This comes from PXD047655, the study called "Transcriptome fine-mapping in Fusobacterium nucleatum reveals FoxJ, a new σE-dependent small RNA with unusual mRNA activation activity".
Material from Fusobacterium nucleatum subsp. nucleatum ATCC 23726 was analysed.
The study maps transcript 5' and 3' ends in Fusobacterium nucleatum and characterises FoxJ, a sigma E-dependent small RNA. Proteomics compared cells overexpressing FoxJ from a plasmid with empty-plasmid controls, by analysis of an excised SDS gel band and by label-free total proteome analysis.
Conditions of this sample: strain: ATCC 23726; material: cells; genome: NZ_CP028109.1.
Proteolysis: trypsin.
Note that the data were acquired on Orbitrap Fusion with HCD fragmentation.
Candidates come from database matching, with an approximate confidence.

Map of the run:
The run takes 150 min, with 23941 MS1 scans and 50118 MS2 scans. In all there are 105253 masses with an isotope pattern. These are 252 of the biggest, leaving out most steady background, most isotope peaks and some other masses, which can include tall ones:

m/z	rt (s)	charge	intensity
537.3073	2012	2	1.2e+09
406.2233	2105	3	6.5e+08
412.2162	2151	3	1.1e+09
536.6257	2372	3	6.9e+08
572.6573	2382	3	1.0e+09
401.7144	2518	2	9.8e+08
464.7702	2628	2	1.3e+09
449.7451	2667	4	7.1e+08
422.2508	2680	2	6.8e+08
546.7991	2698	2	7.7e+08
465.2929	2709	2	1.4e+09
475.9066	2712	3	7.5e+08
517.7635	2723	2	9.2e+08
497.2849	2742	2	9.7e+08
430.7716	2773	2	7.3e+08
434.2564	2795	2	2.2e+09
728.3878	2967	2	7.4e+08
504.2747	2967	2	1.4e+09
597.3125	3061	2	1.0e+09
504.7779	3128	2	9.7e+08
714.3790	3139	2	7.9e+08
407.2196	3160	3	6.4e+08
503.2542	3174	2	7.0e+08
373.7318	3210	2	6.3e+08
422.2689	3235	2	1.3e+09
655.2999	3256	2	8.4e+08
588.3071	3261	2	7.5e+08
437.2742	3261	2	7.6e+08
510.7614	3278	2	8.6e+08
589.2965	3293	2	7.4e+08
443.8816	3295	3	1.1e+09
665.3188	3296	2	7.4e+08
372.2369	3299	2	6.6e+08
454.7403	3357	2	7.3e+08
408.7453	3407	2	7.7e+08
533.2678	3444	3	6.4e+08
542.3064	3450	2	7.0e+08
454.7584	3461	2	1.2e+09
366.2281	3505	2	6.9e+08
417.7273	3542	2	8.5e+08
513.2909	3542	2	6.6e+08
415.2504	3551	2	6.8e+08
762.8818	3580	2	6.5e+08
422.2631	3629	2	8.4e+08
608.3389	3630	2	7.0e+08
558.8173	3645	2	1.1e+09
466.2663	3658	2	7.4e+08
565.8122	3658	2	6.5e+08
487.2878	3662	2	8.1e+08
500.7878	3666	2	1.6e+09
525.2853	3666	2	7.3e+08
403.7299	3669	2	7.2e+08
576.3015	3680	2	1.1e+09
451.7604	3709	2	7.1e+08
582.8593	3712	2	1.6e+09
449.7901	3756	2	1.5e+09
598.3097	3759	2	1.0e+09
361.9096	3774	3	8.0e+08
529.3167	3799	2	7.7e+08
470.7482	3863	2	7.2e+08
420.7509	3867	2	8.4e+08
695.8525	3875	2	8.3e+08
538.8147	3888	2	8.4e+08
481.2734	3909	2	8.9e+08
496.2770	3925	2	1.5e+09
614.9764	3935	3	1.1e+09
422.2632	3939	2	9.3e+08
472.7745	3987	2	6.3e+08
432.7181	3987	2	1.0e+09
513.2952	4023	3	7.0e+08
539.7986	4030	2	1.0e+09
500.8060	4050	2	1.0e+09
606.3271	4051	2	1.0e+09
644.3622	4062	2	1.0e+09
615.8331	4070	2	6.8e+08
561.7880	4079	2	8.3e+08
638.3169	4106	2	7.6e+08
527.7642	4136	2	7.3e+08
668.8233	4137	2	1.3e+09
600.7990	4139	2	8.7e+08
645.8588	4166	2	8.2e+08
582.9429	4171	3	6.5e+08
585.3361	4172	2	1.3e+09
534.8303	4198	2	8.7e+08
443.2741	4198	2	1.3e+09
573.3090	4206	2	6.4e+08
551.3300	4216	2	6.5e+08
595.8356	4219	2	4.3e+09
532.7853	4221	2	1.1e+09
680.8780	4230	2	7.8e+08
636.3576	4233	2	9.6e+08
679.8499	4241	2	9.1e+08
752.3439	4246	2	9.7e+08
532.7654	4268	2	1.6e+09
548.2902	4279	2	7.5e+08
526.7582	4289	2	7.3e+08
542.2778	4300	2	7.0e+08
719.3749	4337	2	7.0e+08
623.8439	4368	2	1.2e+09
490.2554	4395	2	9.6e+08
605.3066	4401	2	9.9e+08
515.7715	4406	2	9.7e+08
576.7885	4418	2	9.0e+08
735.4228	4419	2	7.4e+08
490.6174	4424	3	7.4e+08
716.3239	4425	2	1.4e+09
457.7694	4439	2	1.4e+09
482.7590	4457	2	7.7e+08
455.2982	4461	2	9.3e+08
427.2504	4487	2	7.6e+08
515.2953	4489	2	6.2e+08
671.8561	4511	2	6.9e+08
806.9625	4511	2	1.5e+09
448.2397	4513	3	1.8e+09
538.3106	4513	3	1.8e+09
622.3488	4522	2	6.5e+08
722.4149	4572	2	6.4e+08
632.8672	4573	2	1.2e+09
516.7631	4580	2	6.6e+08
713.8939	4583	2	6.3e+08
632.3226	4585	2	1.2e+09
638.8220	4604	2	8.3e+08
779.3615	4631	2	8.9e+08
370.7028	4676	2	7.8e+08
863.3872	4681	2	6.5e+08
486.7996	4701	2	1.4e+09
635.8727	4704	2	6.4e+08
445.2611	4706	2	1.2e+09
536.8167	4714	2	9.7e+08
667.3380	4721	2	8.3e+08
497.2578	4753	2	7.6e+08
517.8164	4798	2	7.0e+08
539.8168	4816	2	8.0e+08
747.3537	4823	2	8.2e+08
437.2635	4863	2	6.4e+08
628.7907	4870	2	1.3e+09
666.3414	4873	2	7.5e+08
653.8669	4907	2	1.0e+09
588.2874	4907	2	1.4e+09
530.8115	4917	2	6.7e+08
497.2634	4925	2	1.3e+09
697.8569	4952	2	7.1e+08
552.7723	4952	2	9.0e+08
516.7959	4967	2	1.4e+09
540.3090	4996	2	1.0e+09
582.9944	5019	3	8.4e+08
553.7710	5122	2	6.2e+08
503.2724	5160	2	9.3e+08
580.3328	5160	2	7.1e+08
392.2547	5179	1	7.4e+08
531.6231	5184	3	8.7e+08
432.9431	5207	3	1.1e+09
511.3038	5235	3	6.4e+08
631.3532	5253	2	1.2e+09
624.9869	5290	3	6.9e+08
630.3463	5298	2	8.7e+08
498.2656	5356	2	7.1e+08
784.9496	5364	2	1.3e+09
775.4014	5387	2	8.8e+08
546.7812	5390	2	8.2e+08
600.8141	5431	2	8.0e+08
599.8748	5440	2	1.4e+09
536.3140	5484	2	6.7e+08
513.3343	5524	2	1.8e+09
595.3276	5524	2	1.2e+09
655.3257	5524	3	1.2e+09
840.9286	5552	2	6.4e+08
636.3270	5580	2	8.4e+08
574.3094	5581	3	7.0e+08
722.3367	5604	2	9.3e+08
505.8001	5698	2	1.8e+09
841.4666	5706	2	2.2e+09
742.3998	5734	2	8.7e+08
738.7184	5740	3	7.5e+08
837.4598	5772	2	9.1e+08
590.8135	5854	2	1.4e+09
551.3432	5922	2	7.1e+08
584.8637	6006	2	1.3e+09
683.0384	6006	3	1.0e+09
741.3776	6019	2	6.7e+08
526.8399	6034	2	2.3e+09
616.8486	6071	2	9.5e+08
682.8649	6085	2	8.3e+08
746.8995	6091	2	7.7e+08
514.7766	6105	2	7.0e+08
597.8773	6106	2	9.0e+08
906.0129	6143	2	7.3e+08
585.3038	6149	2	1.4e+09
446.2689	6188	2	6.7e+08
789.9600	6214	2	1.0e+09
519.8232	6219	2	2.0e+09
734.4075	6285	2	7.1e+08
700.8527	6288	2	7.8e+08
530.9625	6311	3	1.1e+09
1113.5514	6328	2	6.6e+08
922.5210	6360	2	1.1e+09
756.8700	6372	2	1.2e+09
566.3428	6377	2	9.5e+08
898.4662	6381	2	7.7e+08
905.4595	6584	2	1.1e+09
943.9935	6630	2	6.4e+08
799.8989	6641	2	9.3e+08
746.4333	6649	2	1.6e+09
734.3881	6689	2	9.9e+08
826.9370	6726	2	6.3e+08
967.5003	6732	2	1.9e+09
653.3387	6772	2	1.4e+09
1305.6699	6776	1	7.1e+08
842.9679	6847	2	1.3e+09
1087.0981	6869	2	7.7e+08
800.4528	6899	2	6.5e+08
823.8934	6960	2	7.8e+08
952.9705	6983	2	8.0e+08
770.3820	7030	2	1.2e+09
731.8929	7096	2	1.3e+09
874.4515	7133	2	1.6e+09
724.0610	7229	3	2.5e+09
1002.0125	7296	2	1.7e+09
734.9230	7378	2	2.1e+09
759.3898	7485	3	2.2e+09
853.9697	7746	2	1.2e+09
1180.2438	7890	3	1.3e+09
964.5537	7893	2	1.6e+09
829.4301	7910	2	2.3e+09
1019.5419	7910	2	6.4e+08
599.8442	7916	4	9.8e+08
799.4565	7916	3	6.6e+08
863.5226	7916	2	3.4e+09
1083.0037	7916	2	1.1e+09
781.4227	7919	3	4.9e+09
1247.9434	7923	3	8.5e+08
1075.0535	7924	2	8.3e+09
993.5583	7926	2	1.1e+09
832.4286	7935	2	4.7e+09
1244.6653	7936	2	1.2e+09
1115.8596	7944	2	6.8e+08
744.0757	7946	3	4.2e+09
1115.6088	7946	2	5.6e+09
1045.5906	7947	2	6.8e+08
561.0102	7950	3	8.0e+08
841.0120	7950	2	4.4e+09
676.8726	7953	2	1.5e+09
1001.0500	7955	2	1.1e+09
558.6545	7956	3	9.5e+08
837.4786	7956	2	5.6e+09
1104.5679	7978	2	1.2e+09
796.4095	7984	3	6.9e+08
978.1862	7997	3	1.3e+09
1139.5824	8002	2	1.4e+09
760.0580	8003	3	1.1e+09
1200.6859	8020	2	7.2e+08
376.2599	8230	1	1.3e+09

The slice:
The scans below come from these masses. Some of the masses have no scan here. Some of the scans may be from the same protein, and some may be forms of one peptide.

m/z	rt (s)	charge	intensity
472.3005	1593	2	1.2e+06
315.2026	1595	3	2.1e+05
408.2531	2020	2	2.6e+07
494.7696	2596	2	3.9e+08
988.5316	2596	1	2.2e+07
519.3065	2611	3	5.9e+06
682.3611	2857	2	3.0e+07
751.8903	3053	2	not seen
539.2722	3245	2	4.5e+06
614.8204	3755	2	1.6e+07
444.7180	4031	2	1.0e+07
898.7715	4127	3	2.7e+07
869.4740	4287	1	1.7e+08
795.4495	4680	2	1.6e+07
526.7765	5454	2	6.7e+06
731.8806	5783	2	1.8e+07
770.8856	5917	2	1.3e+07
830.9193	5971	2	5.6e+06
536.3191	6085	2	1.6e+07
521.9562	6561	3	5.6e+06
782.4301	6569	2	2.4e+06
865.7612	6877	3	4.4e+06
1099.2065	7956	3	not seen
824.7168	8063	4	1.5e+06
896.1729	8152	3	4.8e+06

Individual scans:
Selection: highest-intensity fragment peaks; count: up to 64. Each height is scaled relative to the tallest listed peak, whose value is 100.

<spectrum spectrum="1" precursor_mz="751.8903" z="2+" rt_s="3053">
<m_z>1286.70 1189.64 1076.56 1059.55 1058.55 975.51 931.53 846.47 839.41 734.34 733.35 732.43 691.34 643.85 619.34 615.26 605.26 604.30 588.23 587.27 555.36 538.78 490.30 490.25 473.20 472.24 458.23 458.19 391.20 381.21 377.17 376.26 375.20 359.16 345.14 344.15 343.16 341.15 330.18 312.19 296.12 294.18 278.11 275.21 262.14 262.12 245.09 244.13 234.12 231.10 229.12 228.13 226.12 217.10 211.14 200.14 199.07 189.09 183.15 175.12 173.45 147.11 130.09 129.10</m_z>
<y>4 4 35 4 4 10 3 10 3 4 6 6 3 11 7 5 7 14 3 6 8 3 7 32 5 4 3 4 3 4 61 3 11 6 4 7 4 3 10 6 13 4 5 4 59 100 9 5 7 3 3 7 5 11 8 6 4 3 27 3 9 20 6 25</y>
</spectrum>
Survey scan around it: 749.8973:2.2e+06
ID: ESPITENIENTKK
Confidence: 99%
Competing matches: none
Fragment annotation: [(147.11, "y1"), (275.21, "y2"), (376.26, "y3"), (490.30, "y4"), (619.34, "y5"), (732.43, "y6"), (846.47, "y7"), (975.51, "y8"), (1076.56, "y9"), (538.78, "y9++"), (1189.64, "y10"), (1286.70, "y11"), (643.85, "y11++"), (129.10, "y1-H2O"), (130.09, "y1-NH3"), (1058.55, "y9-H2O"), (199.07, "b2-H2O"), (296.12, "b3-H2O"), (189.09, "a2"), (294.18, "internal PIT-H2O"), (312.19, "internal PIT"), (345.14, "internal TEN"), (458.23, "internal ITEN"), (1059.55, "y9-H2O 13C")]

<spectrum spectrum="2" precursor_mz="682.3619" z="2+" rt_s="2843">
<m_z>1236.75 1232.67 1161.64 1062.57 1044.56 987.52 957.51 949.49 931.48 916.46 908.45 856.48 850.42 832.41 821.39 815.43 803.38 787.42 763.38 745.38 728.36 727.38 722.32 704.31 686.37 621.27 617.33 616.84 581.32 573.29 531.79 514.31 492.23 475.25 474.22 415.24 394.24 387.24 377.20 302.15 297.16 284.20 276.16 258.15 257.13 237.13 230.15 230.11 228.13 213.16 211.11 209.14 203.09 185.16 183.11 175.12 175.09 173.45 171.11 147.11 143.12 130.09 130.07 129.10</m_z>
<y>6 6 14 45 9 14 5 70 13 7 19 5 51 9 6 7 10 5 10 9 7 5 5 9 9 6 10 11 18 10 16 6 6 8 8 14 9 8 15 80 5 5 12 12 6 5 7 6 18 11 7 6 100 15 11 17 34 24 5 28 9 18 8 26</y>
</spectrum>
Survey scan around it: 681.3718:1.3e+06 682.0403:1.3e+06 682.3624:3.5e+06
ID: unknown

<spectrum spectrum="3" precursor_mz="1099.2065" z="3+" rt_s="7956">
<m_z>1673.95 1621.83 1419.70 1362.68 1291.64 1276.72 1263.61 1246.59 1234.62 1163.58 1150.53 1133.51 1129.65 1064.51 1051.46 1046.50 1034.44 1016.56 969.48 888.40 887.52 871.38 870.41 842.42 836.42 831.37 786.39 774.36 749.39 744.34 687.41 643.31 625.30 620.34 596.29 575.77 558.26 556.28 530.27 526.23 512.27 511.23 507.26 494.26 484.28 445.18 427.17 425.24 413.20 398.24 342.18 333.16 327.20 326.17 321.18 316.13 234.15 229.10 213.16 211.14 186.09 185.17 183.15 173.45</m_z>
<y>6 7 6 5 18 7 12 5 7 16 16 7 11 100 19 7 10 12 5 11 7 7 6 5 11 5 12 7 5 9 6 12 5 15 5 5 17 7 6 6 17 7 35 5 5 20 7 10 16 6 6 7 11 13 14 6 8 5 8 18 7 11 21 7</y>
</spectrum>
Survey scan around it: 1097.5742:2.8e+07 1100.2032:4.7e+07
ID: SPIDVMMNYVLPIMGGGTGAGAVPMSEIWSSK
Confidence: 99%
Competing matches: none
Fragment annotation: [(234.15, "y2"), (321.18, "y3"), (507.26, "y4"), (620.34, "y5"), (749.39, "y6"), (836.42, "y7"), (1064.51, "y9"), (1163.58, "y10"), (1234.62, "y11"), (1291.64, "y12"), (1362.68, "y13"), (1419.70, "y14"), (413.20, "b4"), (512.27, "b5"), (643.31, "b6"), (774.36, "b7"), (888.40, "b8"), (1051.46, "b9"), (1150.53, "b10"), (1263.61, "b11"), (1046.50, "y9-H2O"), (494.26, "b5-H2O"), (625.30, "b6-H2O"), (871.38, "b8-NH3"), (1034.44, "b9-NH3"), (1133.51, "b10-NH3"), (1246.59, "b11-NH3"), (484.28, "a5"), (183.15, "internal PI-CO"), (185.17, "internal VL-CO"), (186.09, "internal GAG"), (211.14, "internal PI"), (213.16, "internal VL"), (229.10, "internal PM"), (316.13, "internal PMS"), (326.17, "internal PID"), (342.18, "internal PIM"), (425.24, "internal PIDV"), (445.18, "internal PMSE"), (556.28, "internal PIDVM"), (558.26, "internal PMSEI"), (744.34, "internal PMSEIW")]

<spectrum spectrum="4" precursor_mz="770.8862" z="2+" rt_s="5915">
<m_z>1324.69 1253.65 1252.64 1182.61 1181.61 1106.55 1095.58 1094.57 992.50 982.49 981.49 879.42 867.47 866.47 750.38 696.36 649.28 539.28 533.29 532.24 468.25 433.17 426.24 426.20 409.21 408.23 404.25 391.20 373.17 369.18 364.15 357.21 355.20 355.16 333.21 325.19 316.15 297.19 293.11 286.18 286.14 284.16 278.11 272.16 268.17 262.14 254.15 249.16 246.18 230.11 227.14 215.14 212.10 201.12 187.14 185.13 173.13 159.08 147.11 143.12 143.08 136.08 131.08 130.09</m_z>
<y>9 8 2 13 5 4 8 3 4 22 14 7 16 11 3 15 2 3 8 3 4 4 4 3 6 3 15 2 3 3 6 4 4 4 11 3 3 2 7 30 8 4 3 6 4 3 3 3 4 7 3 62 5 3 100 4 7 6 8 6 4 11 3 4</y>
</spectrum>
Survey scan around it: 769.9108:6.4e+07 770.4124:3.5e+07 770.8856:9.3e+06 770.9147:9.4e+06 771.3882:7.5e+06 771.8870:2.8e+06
ID: SALYNIENNIFDK
Confidence: 90%
Competing matches: none
Fragment annotation: [(147.11, "y1"), (262.14, "y2"), (409.21, "y3"), (750.38, "y6"), (879.42, "y7"), (992.50, "y8"), (1106.55, "y9"), (159.08, "b2"), (272.16, "b3"), (130.09, "y1-NH3"), (391.20, "y3-H2O"), (254.15, "b3-H2O"), (532.24, "b5-NH3"), (131.08, "a2"), (136.08, "imm. Y")]
Likely co-fragmented peptide: TLAASIDGIYEASVK, charge 2, m/z 769.41; its peaks: b2 215.14, y2 246.18, b3 286.18, y3 333.21, b4 357.21, y4 404.25, y5 533.29, y6 696.36, y8 866.47, y9 981.49, y10 1094.57, y11 1181.61, y12 1252.64

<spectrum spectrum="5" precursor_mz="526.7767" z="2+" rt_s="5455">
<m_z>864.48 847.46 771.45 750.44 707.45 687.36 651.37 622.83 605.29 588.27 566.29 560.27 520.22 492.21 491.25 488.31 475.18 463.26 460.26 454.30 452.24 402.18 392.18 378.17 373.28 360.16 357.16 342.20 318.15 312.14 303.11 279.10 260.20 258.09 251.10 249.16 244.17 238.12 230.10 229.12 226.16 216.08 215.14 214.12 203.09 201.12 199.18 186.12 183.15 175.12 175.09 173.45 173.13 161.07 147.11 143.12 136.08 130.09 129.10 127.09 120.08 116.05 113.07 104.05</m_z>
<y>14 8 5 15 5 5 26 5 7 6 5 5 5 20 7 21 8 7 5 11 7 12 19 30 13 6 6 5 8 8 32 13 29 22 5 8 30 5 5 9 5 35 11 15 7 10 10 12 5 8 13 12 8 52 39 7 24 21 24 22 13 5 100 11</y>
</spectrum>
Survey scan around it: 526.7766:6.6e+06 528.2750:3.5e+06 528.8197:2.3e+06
ID: [Carbamidomethyl]-MNVYDIIK
Confidence: 90%
Competing matches: none
Fragment annotation: [(147.11, "y1"), (260.20, "y2"), (373.28, "y3"), (488.31, "y4"), (651.37, "y5"), (750.44, "y6"), (864.48, "y7"), (303.11, "b2"), (402.18, "b3"), (129.10, "y1-H2O"), (130.09, "y1-NH3"), (847.46, "y7-NH3"), (161.07, "a1"), (342.20, "internal DII"), (378.17, "internal VYD"), (392.18, "internal YDI"), (491.25, "internal VYDI"), (492.21, "internal NVYD"), (104.05, "imm. M"), (136.08, "imm. Y")]

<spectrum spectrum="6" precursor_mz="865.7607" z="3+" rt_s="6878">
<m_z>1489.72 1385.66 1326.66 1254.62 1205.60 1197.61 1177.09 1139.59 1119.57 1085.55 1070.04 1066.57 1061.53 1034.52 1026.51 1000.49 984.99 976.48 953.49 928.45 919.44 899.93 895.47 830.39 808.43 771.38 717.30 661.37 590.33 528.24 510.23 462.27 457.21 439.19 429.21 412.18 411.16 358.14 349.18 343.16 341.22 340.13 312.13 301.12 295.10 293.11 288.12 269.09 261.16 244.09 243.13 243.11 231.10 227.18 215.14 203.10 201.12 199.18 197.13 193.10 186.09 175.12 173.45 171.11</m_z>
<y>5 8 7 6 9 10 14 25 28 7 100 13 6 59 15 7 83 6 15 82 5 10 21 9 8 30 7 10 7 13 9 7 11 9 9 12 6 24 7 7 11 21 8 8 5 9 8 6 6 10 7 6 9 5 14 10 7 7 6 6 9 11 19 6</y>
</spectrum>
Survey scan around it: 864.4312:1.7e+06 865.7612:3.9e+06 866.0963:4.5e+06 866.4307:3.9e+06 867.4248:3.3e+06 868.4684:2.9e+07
ID: GGAGDVAVLGAADRMDLMSFAQISSR
Confidence: 99%
Competing matches: none
Fragment annotation: [(175.12, "y1"), (349.18, "y3"), (462.27, "y4"), (590.33, "y5"), (661.37, "y6"), (808.43, "y7"), (895.47, "y8"), (1026.51, "y9"), (1139.59, "y10"), (1254.62, "y11"), (1385.66, "y12"), (771.38, "y13++"), (899.93, "y16++"), (928.45, "y17++"), (984.99, "y18++"), (1034.52, "y19++"), (1070.04, "y20++"), (1119.57, "y21++"), (1177.09, "y22++"), (1205.60, "y23++"), (186.09, "b3"), (243.11, "b4"), (358.14, "b5"), (457.21, "b6"), (528.24, "b7"), (919.44, "y17-H2O++"), (976.48, "y18-NH3++"), (1061.53, "y20-NH3++"), (340.13, "b5-H2O"), (439.19, "b6-H2O"), (510.23, "b7-H2O"), (429.21, "a6"), (171.11, "internal VA"), (201.12, "internal IS"), (244.09, "internal AGD"), (301.12, "internal GAGD"), (341.22, "internal AVLG"), (343.16, "internal AGDV")]
Likely co-fragmented peptide: EIYEMLNSAMVLYR, charge 2, m/z 866.42; its peaks: b2 243.13, y8 953.49, y9 1066.57, y10 1197.61, y11 1326.66, y12 1489.72

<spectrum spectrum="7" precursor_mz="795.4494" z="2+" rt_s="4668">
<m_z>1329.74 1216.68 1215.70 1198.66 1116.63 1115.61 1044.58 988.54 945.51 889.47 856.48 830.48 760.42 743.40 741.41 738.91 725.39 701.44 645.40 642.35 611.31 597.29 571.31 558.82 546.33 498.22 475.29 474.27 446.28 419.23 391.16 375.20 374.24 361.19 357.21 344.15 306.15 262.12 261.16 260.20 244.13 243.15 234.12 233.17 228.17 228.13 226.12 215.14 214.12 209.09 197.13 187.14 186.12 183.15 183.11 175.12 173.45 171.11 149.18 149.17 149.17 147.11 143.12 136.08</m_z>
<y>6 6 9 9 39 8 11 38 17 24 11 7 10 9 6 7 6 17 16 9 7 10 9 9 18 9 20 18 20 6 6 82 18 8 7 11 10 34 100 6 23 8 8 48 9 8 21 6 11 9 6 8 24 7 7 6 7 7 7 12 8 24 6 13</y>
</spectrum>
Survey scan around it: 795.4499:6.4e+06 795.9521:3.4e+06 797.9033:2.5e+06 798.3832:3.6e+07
ID: IFNVKVEDVATINK
Confidence: 99%
Competing matches: none
Fragment annotation: [(147.11, "y1"), (374.24, "y3"), (475.29, "y4"), (546.33, "y5"), (645.40, "y6"), (760.42, "y7"), (889.47, "y8"), (988.54, "y9"), (1116.63, "y10"), (558.82, "y10++"), (1215.70, "y11"), (738.91, "y13++"), (261.16, "b2"), (375.20, "b3"), (474.27, "b4"), (701.44, "b6"), (830.48, "b7"), (945.51, "b8"), (1044.58, "b9"), (1115.61, "b10"), (1329.74, "b12"), (243.15, "y2-H2O"), (244.13, "y2-NH3"), (357.21, "y3-NH3"), (743.40, "y7-NH3"), (1198.66, "b11-H2O"), (233.17, "a2"), (446.28, "a4"), (143.12, "internal VA-CO"), (171.11, "internal VA"), (186.12, "internal NV-CO"), (187.14, "internal TI-CO"), (197.13, "internal TI-H2O"), (214.12, "internal NV"), (215.14, "internal TI"), (228.13, "internal IN"), (228.17, "internal VK"), (234.12, "internal FN-CO"), (262.12, "internal FN"), (344.15, "internal VED"), (361.19, "internal FNV")]

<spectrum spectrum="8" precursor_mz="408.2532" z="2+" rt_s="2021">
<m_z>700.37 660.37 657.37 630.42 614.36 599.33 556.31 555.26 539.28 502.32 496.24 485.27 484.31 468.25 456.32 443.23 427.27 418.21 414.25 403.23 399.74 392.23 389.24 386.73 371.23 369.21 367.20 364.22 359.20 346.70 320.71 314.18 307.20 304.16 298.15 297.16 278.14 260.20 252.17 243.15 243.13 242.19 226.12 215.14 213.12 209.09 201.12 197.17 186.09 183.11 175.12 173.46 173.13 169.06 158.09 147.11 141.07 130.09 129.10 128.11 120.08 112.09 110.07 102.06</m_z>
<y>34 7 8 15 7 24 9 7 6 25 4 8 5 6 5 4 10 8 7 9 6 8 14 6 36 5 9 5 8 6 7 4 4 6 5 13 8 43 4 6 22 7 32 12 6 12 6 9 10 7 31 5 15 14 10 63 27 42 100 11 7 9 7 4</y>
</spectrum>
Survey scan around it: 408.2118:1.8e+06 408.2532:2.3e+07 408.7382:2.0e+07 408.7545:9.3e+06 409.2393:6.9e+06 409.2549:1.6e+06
ID: ANKIEIK
Confidence: 85%
Competing matches: NAKIELK (15%)
More than one sequence is compatible with the scan.
Fragment annotation, taking the likeliest candidate: [(147.11, "y1"), (260.20, "y2"), (389.24, "y3"), (502.32, "y4"), (630.42, "y5"), (186.09, "b2"), (314.18, "b3"), (427.27, "b4"), (556.31, "b5"), (129.10, "y1-H2O"), (130.09, "y1-NH3"), (242.19, "y2-H2O"), (371.23, "y3-H2O"), (484.31, "y4-H2O"), (307.20, "y5-NH3++"), (364.22, "y6-NH3++"), (169.06, "b2-NH3"), (297.16, "b3-NH3"), (539.28, "b5-NH3"), (158.09, "a2"), (485.27, "internal NKIE"), (102.06, "imm. E")]

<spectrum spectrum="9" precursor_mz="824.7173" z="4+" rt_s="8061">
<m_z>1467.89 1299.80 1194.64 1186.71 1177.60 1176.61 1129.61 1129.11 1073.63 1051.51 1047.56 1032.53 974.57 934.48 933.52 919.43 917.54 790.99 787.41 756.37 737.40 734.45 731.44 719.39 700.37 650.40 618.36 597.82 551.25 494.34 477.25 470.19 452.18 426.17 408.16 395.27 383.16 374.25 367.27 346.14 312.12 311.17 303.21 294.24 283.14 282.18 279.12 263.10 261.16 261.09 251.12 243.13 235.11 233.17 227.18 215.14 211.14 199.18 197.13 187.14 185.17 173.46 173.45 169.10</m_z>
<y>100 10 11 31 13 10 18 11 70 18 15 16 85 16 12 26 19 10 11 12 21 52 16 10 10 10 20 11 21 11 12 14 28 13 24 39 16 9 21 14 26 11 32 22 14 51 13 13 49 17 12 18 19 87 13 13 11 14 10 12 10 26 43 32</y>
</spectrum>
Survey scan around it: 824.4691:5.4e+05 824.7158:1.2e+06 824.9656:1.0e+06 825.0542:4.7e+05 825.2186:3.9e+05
ID: IFYGKQPVNFLEMFIPALIVGSVLTVDRK via the M+1 peak
Confidence: 99%
Competing matches: none
Fragment annotation: [(303.21, "y2"), (618.36, "y5"), (731.44, "y6"), (917.54, "y8"), (974.57, "y9"), (1073.63, "y10"), (1186.71, "y11"), (1299.80, "y12"), (650.40, "y12++"), (1467.89, "y14"), (734.45, "y14++"), (790.99, "y15++"), (261.16, "b2"), (737.40, "b6"), (933.52, "b8"), (1047.56, "b9"), (1194.64, "b10"), (597.82, "b10++"), (719.39, "b6-H2O"), (1177.60, "b10-NH3"), (233.17, "a2"), (169.10, "internal PA"), (187.14, "internal LT-CO"), (197.13, "internal PV"), (199.18, "internal LI-CO"), (211.14, "internal IP"), (215.14, "internal LT"), (227.18, "internal LI"), (243.13, "internal LE"), (251.12, "internal MF-CO"), (261.09, "internal EM"), (279.12, "internal MF"), (282.18, "internal IPA"), (311.17, "internal PVN"), (395.27, "internal IPAL"), (408.16, "internal EMF"), (477.25, "internal YGKQ"), (494.34, "internal PALIV"), (700.37, "internal PVNFLE")]

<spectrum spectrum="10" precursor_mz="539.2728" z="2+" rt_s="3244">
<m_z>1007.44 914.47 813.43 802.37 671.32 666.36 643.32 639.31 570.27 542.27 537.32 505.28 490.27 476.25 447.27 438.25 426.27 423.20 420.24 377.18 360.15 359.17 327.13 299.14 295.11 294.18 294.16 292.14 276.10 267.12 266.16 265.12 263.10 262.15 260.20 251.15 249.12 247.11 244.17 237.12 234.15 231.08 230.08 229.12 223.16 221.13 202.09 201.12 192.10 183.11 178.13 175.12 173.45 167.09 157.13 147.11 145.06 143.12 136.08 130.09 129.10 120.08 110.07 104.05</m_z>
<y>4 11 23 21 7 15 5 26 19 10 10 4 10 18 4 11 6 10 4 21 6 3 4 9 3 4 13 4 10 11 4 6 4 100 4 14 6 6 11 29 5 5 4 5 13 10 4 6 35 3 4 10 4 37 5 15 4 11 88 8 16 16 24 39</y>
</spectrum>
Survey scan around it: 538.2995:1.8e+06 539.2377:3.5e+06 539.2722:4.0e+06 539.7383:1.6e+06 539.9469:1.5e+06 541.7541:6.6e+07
ID: YTFEVH[Carbamidomethyl]PK
Confidence: 90%
Competing matches: none
Fragment annotation: [(147.11, "y1"), (244.17, "y2"), (438.25, "y3"), (537.32, "y4"), (666.36, "y5"), (813.43, "y6"), (914.47, "y7"), (265.12, "b2"), (129.10, "y1-H2O"), (130.09, "y1-NH3"), (420.24, "y3-H2O"), (247.11, "b2-H2O"), (237.12, "a2"), (423.20, "internal EVH[Carbamidomethyl]"), (570.27, "internal FEVH[Carbamidomethyl]"), (110.07, "imm. H"), (120.08, "imm. F"), (136.08, "imm. Y")]

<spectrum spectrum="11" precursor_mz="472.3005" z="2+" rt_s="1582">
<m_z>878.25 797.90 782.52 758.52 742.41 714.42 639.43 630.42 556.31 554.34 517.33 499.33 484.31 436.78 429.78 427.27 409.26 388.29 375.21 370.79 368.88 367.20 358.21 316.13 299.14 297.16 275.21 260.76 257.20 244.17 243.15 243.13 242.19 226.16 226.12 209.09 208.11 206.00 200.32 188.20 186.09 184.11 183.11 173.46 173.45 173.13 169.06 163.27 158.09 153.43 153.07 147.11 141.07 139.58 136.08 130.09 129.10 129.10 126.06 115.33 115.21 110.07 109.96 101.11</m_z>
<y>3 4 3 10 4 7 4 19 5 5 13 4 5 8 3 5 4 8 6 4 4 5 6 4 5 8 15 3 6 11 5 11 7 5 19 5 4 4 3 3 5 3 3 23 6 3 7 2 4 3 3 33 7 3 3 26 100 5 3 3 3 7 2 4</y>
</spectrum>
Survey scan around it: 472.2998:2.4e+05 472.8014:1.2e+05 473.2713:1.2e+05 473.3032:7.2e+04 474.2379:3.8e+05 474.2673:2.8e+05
Compared with scan 8, the neutral mass is about 128.09 Da heavier. Recurring here: scan 8's b2, b4, b5 and y1. Moved by the same mass: that scan's y2 to 388.29 (y3 here), y3 to 517.33 (y4 here), y4 to 630.42 (y5 here), y5 to 758.52 (y6 here).
ID: ANKIEIKK
Confidence: 99%
Competing matches: none
Fragment annotation: [(147.11, "y1"), (275.21, "y2"), (388.29, "y3"), (517.33, "y4"), (630.42, "y5"), (758.52, "y6"), (436.78, "y7++"), (186.09, "b2"), (427.27, "b4"), (556.31, "b5"), (129.10, "y1-H2O"), (130.09, "y1-NH3"), (257.20, "y2-H2O"), (499.33, "y4-H2O"), (169.06, "b2-NH3"), (297.16, "b3-NH3"), (409.26, "b4-H2O"), (158.09, "a2"), (484.31, "internal KIEI"), (101.11, "imm. K")]

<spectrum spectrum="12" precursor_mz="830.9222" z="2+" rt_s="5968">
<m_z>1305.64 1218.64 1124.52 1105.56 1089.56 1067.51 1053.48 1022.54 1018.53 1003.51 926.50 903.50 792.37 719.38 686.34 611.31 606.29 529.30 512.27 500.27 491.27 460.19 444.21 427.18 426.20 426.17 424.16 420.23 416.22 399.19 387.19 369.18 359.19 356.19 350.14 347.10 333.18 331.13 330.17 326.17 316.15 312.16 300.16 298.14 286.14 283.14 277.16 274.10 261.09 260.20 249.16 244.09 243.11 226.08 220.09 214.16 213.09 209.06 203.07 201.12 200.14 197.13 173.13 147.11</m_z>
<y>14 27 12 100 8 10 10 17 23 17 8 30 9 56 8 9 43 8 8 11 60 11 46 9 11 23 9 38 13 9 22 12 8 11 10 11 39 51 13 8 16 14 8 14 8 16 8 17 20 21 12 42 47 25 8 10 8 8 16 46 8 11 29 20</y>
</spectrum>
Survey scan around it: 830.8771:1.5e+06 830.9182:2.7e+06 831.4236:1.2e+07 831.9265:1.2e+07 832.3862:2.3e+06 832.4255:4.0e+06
ID: NQISEYFKDEFLK
Confidence: 90%
Competing matches: none
Fragment annotation: [(147.11, "y1"), (260.20, "y2"), (926.50, "y7"), (1089.56, "y8"), (1305.64, "y10"), (243.11, "b2"), (356.19, "b3"), (226.08, "b2-NH3"), (426.20, "b4-NH3")]
Likely co-fragmented peptide: ISDQISDAILDAC[Carbamidomethyl]LK, charge 2, m/z 831.42; its peaks: b2 201.12, b3 316.15, y3 420.23, b4 444.21, y4 491.27, y5 606.29, y6 719.38, y8 903.50, y9 1018.53, y10 1105.56, y11 1218.64

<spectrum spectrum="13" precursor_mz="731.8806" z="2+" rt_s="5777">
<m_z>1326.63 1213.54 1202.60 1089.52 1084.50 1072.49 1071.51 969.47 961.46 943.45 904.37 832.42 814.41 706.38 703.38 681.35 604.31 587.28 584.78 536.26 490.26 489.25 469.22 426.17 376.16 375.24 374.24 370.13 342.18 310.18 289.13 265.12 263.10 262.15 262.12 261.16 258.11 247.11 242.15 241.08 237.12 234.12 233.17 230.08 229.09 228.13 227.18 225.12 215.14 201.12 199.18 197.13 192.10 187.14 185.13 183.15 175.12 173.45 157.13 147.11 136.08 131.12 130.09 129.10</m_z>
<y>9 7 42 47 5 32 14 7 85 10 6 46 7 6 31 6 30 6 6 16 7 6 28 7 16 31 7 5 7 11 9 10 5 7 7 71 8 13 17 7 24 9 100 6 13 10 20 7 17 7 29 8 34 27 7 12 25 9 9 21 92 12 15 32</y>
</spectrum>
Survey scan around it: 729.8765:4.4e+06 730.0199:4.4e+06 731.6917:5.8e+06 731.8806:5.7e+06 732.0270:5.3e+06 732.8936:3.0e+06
ID: FLLQEEVNDLSR
Confidence: 99%
Competing matches: none
Fragment annotation: [(175.12, "y1"), (262.15, "y2"), (375.24, "y3"), (490.26, "y4"), (604.31, "y5"), (703.38, "y6"), (832.42, "y7"), (961.46, "y8"), (1089.52, "y9"), (1202.60, "y10"), (261.16, "b2"), (374.24, "b3"), (587.28, "y5-NH3"), (814.41, "y7-H2O"), (943.45, "y8-H2O"), (1072.49, "y9-NH3"), (536.26, "y9-H2O++"), (1071.51, "b9-NH3"), (233.17, "a2"), (199.18, "internal LL-CO"), (201.12, "internal LS"), (227.18, "internal LL"), (230.08, "internal ND"), (242.15, "internal LQ"), (258.11, "internal QE")]

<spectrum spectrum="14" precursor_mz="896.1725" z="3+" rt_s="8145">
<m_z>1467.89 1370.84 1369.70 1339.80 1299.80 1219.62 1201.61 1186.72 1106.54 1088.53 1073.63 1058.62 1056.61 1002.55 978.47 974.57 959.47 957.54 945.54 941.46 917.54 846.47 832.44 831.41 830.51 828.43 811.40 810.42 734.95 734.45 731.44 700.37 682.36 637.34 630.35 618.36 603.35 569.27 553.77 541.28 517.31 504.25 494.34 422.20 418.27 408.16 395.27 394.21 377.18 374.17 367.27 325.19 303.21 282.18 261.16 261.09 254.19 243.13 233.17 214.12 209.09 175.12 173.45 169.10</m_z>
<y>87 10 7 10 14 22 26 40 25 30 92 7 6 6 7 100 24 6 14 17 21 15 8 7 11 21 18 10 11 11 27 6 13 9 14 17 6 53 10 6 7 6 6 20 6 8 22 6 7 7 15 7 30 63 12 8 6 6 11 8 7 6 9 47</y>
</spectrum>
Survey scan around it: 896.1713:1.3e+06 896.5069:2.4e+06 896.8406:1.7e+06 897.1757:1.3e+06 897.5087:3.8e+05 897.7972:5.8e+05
ID: QPVNFLEMFIPALIVGSVLTVDRK
Confidence: 99%
Competing matches: none
Fragment annotation: [(303.21, "y2"), (517.31, "y4"), (618.36, "y5"), (731.44, "y6"), (830.51, "y7"), (917.54, "y8"), (974.57, "y9"), (1073.63, "y10"), (1186.72, "y11"), (1299.80, "y12"), (1370.84, "y13"), (1467.89, "y14"), (734.45, "y14++"), (325.19, "b3"), (828.43, "b7"), (959.47, "b8"), (1106.54, "b9"), (1219.62, "b10"), (957.54, "y9-NH3"), (1056.61, "y10-NH3"), (209.09, "b2-NH3"), (422.20, "b4-NH3"), (569.27, "b5-NH3"), (682.36, "b6-NH3"), (810.42, "b7-H2O"), (811.40, "b7-NH3"), (941.46, "b8-H2O"), (1088.53, "b9-H2O"), (1201.61, "b10-H2O"), (1369.70, "b12-H2O"), (169.10, "internal PA"), (214.12, "internal VN"), (243.13, "internal LE"), (261.09, "internal EM"), (282.18, "internal IPA"), (374.17, "internal LEM"), (395.27, "internal IPAL"), (408.16, "internal EMF"), (494.34, "internal PALIV"), (504.25, "internal NFLE"), (700.37, "internal PVNFLE"), (734.95, "y14++ 13C")]
Likely co-fragmented peptide: IFITNADVAETYVVFAVTTPDIGTK, charge 3, m/z 895.81; its peaks: b2 261.16, y4 418.27, y6 630.35, y8 832.44, y10 1002.55

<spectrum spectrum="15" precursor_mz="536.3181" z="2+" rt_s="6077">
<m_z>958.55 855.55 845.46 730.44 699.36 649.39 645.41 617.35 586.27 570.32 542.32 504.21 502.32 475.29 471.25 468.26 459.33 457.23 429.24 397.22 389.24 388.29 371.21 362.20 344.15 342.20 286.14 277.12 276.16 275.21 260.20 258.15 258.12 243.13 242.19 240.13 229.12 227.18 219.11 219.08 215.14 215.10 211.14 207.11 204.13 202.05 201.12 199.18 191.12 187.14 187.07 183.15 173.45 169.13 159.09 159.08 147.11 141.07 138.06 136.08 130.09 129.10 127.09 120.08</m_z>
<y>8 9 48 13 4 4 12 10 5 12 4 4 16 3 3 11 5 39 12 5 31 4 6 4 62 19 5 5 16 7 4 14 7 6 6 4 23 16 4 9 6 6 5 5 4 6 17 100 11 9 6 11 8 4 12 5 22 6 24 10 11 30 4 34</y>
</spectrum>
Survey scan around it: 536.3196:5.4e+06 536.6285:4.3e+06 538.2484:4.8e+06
ID: LIDLDILEK
Confidence: 99%
Competing matches: none
Fragment annotation: [(147.11, "y1"), (276.16, "y2"), (389.24, "y3"), (502.32, "y4"), (617.35, "y5"), (730.44, "y6"), (845.46, "y7"), (958.55, "y8"), (227.18, "b2"), (342.20, "b3"), (570.32, "b5"), (129.10, "y1-H2O"), (130.09, "y1-NH3"), (258.15, "y2-H2O"), (199.18, "a2"), (542.32, "a5"), (201.12, "internal ID-CO"), (215.14, "internal LE-CO"), (229.12, "internal ID"), (243.13, "internal LE"), (344.15, "internal DLD"), (457.23, "internal IDLD"), (471.25, "internal DILE")]
Likely co-fragmented peptide: AM[Oxidation]VDAFTPIWALKK, charge 3, m/z 536.29; its peaks: b2 219.08, y2 275.21, y3 388.29, y4 459.33, b5 504.21, y5 645.41, y7 855.55

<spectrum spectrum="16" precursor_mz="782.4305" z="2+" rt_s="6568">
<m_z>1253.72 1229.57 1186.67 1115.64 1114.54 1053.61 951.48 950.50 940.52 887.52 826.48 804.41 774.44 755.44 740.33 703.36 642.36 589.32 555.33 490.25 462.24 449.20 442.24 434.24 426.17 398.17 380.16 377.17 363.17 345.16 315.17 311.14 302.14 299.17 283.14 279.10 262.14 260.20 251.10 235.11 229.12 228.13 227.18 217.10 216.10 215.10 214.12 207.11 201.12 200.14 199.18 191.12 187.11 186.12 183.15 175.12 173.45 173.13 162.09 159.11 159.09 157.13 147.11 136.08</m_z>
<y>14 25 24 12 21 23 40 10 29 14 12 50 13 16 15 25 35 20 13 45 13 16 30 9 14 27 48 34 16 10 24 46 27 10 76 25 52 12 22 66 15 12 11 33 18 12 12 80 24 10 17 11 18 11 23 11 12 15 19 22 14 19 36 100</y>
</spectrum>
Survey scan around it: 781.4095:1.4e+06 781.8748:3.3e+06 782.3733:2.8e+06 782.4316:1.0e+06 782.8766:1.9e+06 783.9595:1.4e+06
ID: YFSILNAISIGHTK
Confidence: 99%
Competing matches: none
Fragment annotation: [(147.11, "y1"), (442.24, "y4"), (555.33, "y5"), (642.36, "y6"), (755.44, "y7"), (826.48, "y8"), (940.52, "y9"), (1053.61, "y10"), (1253.72, "y12"), (311.14, "b2"), (398.17, "b3"), (380.16, "b3-H2O"), (283.14, "a2"), (299.17, "internal LNA"), (136.08, "imm. Y")]

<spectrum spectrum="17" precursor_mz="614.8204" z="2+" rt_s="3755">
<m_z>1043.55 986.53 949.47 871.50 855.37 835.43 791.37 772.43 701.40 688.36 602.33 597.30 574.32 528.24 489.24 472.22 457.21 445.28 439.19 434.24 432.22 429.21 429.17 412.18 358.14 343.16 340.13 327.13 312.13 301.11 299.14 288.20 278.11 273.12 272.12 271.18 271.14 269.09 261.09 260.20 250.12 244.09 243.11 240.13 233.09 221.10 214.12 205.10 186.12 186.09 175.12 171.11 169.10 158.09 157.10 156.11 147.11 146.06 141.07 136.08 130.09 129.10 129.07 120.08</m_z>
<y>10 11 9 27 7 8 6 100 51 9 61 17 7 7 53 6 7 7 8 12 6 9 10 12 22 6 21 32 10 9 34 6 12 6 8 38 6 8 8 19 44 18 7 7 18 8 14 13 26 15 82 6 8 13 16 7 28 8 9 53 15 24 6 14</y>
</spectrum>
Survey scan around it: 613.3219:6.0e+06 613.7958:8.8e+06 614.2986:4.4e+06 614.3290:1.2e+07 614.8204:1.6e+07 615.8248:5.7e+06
Compared with scan 6, this peptide measures about 1366.63 Da lighter. Recurring here: scan 6's b3, b4, b5, b6, b7 and y1.
ID: GGAGDVAVLGAADR
Confidence: 99%
Competing matches: none
Fragment annotation: [(175.12, "y1"), (432.22, "y4"), (489.24, "y5"), (602.33, "y6"), (701.40, "y7"), (772.43, "y8"), (871.50, "y9"), (986.53, "y10"), (1043.55, "y11"), (186.09, "b3"), (243.11, "b4"), (358.14, "b5"), (457.21, "b6"), (528.24, "b7"), (273.12, "y2-NH3"), (472.22, "y5-NH3"), (340.13, "b5-H2O"), (439.19, "b6-H2O"), (158.09, "a3"), (429.21, "a6"), (129.07, "internal GA"), (171.11, "internal VA"), (244.09, "internal AGD"), (272.12, "internal GDV"), (301.11, "internal GAGD"), (343.16, "internal AGDV")]

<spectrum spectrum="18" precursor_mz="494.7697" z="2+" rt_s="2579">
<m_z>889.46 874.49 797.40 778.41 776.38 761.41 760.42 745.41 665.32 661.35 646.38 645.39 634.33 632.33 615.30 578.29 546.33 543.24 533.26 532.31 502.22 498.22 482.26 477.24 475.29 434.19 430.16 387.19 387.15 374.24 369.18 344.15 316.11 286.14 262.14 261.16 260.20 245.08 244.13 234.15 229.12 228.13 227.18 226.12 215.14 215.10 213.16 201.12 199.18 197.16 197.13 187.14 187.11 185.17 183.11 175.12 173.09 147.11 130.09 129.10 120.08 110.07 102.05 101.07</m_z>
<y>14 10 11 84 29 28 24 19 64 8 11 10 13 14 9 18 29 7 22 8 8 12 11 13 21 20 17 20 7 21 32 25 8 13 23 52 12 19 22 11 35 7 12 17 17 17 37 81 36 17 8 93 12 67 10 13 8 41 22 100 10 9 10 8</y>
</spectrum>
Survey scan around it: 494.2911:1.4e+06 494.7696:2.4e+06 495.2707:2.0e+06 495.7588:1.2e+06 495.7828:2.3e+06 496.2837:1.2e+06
Compared with scan 7, this peptide measures about 601.36 Da lighter. Recurring here: that scan's y1, y3, y4, y5, y6, y7 and y8. Moved by the same mass: that scan's b7 to 229.12 (b2 here), b8 to 344.15 (b3 here).
ID: VEDVATINK
Confidence: 99%
Competing matches: none
Fragment annotation: [(147.11, "y1"), (261.16, "y2"), (374.24, "y3"), (475.29, "y4"), (546.33, "y5"), (645.39, "y6"), (760.42, "y7"), (889.46, "y8"), (229.12, "b2"), (344.15, "b3"), (615.30, "b6"), (129.10, "y1-H2O"), (130.09, "y1-NH3"), (244.13, "y2-NH3"), (201.12, "a2"), (286.14, "internal DVA"), (387.19, "internal DVAT"), (102.05, "imm. E")]
Likely co-fragmented peptide: KIIVVGDDK, charge 2, m/z 493.80; its peaks: y2 262.14, y4 434.19, y5 533.26, y6 632.33, y7 745.41

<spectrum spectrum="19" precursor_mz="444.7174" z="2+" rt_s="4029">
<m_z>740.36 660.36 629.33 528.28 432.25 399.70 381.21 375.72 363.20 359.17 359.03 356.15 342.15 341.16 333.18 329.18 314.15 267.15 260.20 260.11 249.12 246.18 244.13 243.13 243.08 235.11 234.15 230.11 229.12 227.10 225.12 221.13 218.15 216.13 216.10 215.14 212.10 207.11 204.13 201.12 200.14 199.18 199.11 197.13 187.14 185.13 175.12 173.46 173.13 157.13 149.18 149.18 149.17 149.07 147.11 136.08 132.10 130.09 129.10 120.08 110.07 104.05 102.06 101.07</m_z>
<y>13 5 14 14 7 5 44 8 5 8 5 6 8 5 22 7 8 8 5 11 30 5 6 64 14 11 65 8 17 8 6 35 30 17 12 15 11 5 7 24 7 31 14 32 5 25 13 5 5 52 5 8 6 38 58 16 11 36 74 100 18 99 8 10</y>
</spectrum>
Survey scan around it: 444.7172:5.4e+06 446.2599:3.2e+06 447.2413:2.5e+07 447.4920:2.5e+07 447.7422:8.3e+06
ID: MQTFFSK
Confidence: 99%
Competing matches: none
Fragment annotation: [(147.11, "y1"), (234.15, "y2"), (381.21, "y3"), (528.28, "y4"), (629.33, "y5"), (260.11, "b2"), (129.10, "y1-H2O"), (130.09, "y1-NH3"), (216.13, "y2-H2O"), (363.20, "y3-H2O"), (740.36, "y6-NH3"), (243.08, "b2-NH3"), (101.07, "imm. Q"), (104.05, "imm. M"), (120.08, "imm. F")]

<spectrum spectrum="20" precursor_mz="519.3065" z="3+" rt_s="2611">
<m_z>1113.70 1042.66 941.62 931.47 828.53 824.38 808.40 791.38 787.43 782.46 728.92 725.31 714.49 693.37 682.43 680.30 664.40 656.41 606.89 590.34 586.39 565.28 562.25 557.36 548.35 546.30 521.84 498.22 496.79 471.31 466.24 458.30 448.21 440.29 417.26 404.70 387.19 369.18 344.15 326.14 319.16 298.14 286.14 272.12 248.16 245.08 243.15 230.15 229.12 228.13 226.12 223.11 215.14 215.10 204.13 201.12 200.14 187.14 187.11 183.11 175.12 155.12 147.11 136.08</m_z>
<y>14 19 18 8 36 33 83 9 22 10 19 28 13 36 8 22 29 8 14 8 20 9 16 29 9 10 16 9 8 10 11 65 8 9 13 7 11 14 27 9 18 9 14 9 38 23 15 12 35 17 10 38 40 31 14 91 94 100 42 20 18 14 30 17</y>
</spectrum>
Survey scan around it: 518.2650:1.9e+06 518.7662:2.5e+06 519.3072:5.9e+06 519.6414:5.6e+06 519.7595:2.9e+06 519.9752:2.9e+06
Against scan 18, the neutral mass is about 567.37 Da heavier. Shared peaks include scan 18's b2, b3 and y1. Shifted by that mass: that scan's y2 to 828.53 (y7 here), y3 to 941.62 (y8 here), y4 to 1042.66 (y9 here), y5 to 1113.70 (y10 here).
ID: VEDVATINKKPITK
Confidence: 99%
Competing matches: none
Fragment annotation: [(147.11, "y1"), (248.16, "y2"), (458.30, "y4"), (586.39, "y5"), (714.49, "y6"), (828.53, "y7"), (941.62, "y8"), (471.31, "y8++"), (1042.66, "y9"), (521.84, "y9++"), (1113.70, "y10"), (557.36, "y10++"), (606.89, "y11++"), (664.40, "y12++"), (728.92, "y13++"), (229.12, "b2"), (344.15, "b3"), (230.15, "y2-H2O"), (440.29, "y4-H2O"), (548.35, "y10-H2O++"), (326.14, "b3-H2O"), (201.12, "a2"), (286.14, "internal DVA"), (387.19, "internal DVAT")]
Likely co-fragmented peptide: NIDFENRK, charge 2, m/z 518.26; its peaks: b2 228.13, y3 417.26, y4 546.30, y5 693.37, y6 808.40

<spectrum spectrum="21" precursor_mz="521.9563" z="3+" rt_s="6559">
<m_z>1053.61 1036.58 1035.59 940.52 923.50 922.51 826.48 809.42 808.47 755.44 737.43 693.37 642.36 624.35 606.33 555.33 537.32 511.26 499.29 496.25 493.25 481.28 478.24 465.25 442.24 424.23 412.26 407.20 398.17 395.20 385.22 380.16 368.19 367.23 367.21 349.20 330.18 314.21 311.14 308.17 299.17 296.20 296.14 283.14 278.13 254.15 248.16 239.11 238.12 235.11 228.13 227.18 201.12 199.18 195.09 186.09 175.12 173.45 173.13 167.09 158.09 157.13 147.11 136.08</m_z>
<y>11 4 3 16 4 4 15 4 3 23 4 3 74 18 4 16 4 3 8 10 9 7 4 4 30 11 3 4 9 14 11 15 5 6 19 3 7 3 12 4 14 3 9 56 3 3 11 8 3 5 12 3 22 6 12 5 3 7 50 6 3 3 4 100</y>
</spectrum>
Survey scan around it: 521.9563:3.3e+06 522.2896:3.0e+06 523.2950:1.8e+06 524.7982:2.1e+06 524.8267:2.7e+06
Same neutral mass as scan 16, at another charge and at about the same time. Recurring here: scan 16's y1, y4, y5, y6, y7, y8, y9 and y10.
ID: YFSILNAISIGHTK
Confidence: 99%
Competing matches: none
Fragment annotation: [(147.11, "y1"), (248.16, "y2"), (385.22, "y3"), (442.24, "y4"), (555.33, "y5"), (642.36, "y6"), (755.44, "y7"), (826.48, "y8"), (940.52, "y9"), (1053.61, "y10"), (311.14, "b2"), (398.17, "b3"), (511.26, "b4"), (624.35, "b5"), (809.42, "b7"), (922.51, "b8"), (367.21, "y3-H2O"), (368.19, "y3-NH3"), (424.23, "y4-H2O"), (537.32, "y5-H2O"), (737.43, "y7-H2O"), (808.47, "y8-H2O"), (923.50, "y9-NH3"), (1035.59, "y10-H2O"), (1036.58, "y10-NH3"), (380.16, "b3-H2O"), (493.25, "b4-H2O"), (606.33, "b5-H2O"), (283.14, "a2"), (158.09, "internal NA-CO"), (167.09, "internal GH-CO"), (173.13, "internal SI-CO"), (186.09, "internal NA"), (195.09, "internal GH"), (199.18, "internal IL-CO"), (201.12, "internal SI"), (227.18, "internal IL"), (228.13, "internal LN"), (235.11, "internal FS"), (239.11, "internal HT"), (278.13, "internal GHT-H2O"), (296.14, "internal GHT"), (296.20, "internal SIL-H2O"), (299.17, "internal LNA"), (308.17, "internal IGH"), (314.21, "internal SIL"), (395.20, "internal SIGH"), (412.26, "internal ILNA"), (136.08, "imm. Y")]

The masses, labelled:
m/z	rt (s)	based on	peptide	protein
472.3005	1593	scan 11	ANKIEIKK	rplW
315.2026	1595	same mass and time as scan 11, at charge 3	ANKIEIKK	rplW
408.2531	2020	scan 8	ANKIEIK	rplW
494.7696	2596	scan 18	VEDVATINK	rplW
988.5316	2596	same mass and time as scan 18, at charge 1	VEDVATINK	rplW
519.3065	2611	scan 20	VEDVATINKKPITK	rplW
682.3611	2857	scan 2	no label	-
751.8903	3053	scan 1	ESPITENIENTKK	ATPase (D5RER3)
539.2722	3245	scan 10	YTFEVH[Carbamidomethyl]PK	rplW
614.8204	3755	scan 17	GGAGDVAVLGAADR	citS
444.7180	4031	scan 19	MQTFFSK	citS
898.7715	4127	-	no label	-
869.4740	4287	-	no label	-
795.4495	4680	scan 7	IFNVKVEDVATINK	rplW
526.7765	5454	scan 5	[Carbamidomethyl]-MNVYDIIK	rplW
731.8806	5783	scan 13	FLLQEEVNDLSR	ATPase (D5RER3)
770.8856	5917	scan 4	SALYNIENNIFDK	ATPase (D5RER3)
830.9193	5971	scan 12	NQISEYFKDEFLK	ATPase (D5RER3)
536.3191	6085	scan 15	LIDLDILEK	ATPase (D5RER3)
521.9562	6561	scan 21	YFSILNAISIGHTK	ATPase (D5RER3)
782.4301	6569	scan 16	YFSILNAISIGHTK	ATPase (D5RER3)
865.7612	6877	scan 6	GGAGDVAVLGAADRMDLMSFAQISSR	citS
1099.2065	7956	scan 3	SPIDVMMNYVLPIMGGGTGAGAVPMSEIWSSK	citS
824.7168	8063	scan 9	IFYGKQPVNFLEMFIPALIVGSVLTVDRK via the M+1 peak	citS
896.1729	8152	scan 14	QPVNFLEMFIPALIVGSVLTVDRK	citS

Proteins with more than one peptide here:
- Scans 1, 4, 12, 13, 15, 16 and 21: 6 peptides of ATPase (HMPREF0397_1698, D5RER3). These scans cover residues 66-78, 210-222, 232-257 and 279-300 of its 454 residues.
- Scans 3, 6, 9, 14, 17 and 19: 6 peptides of Bacterial sodium:citrate symporter (citS, D5RB20). These scans cover residues 114-142, 176-207, 336-342 and 410-435 of its 454 residues.
- Scans 5, 7, 8, 10, 11, 18 and 20: 7 peptides of Large ribosomal subunit protein uL23 (rplW, Q8RIF7). These scans cover residues 1-8, 26-41 and 46-64 of its 95 residues.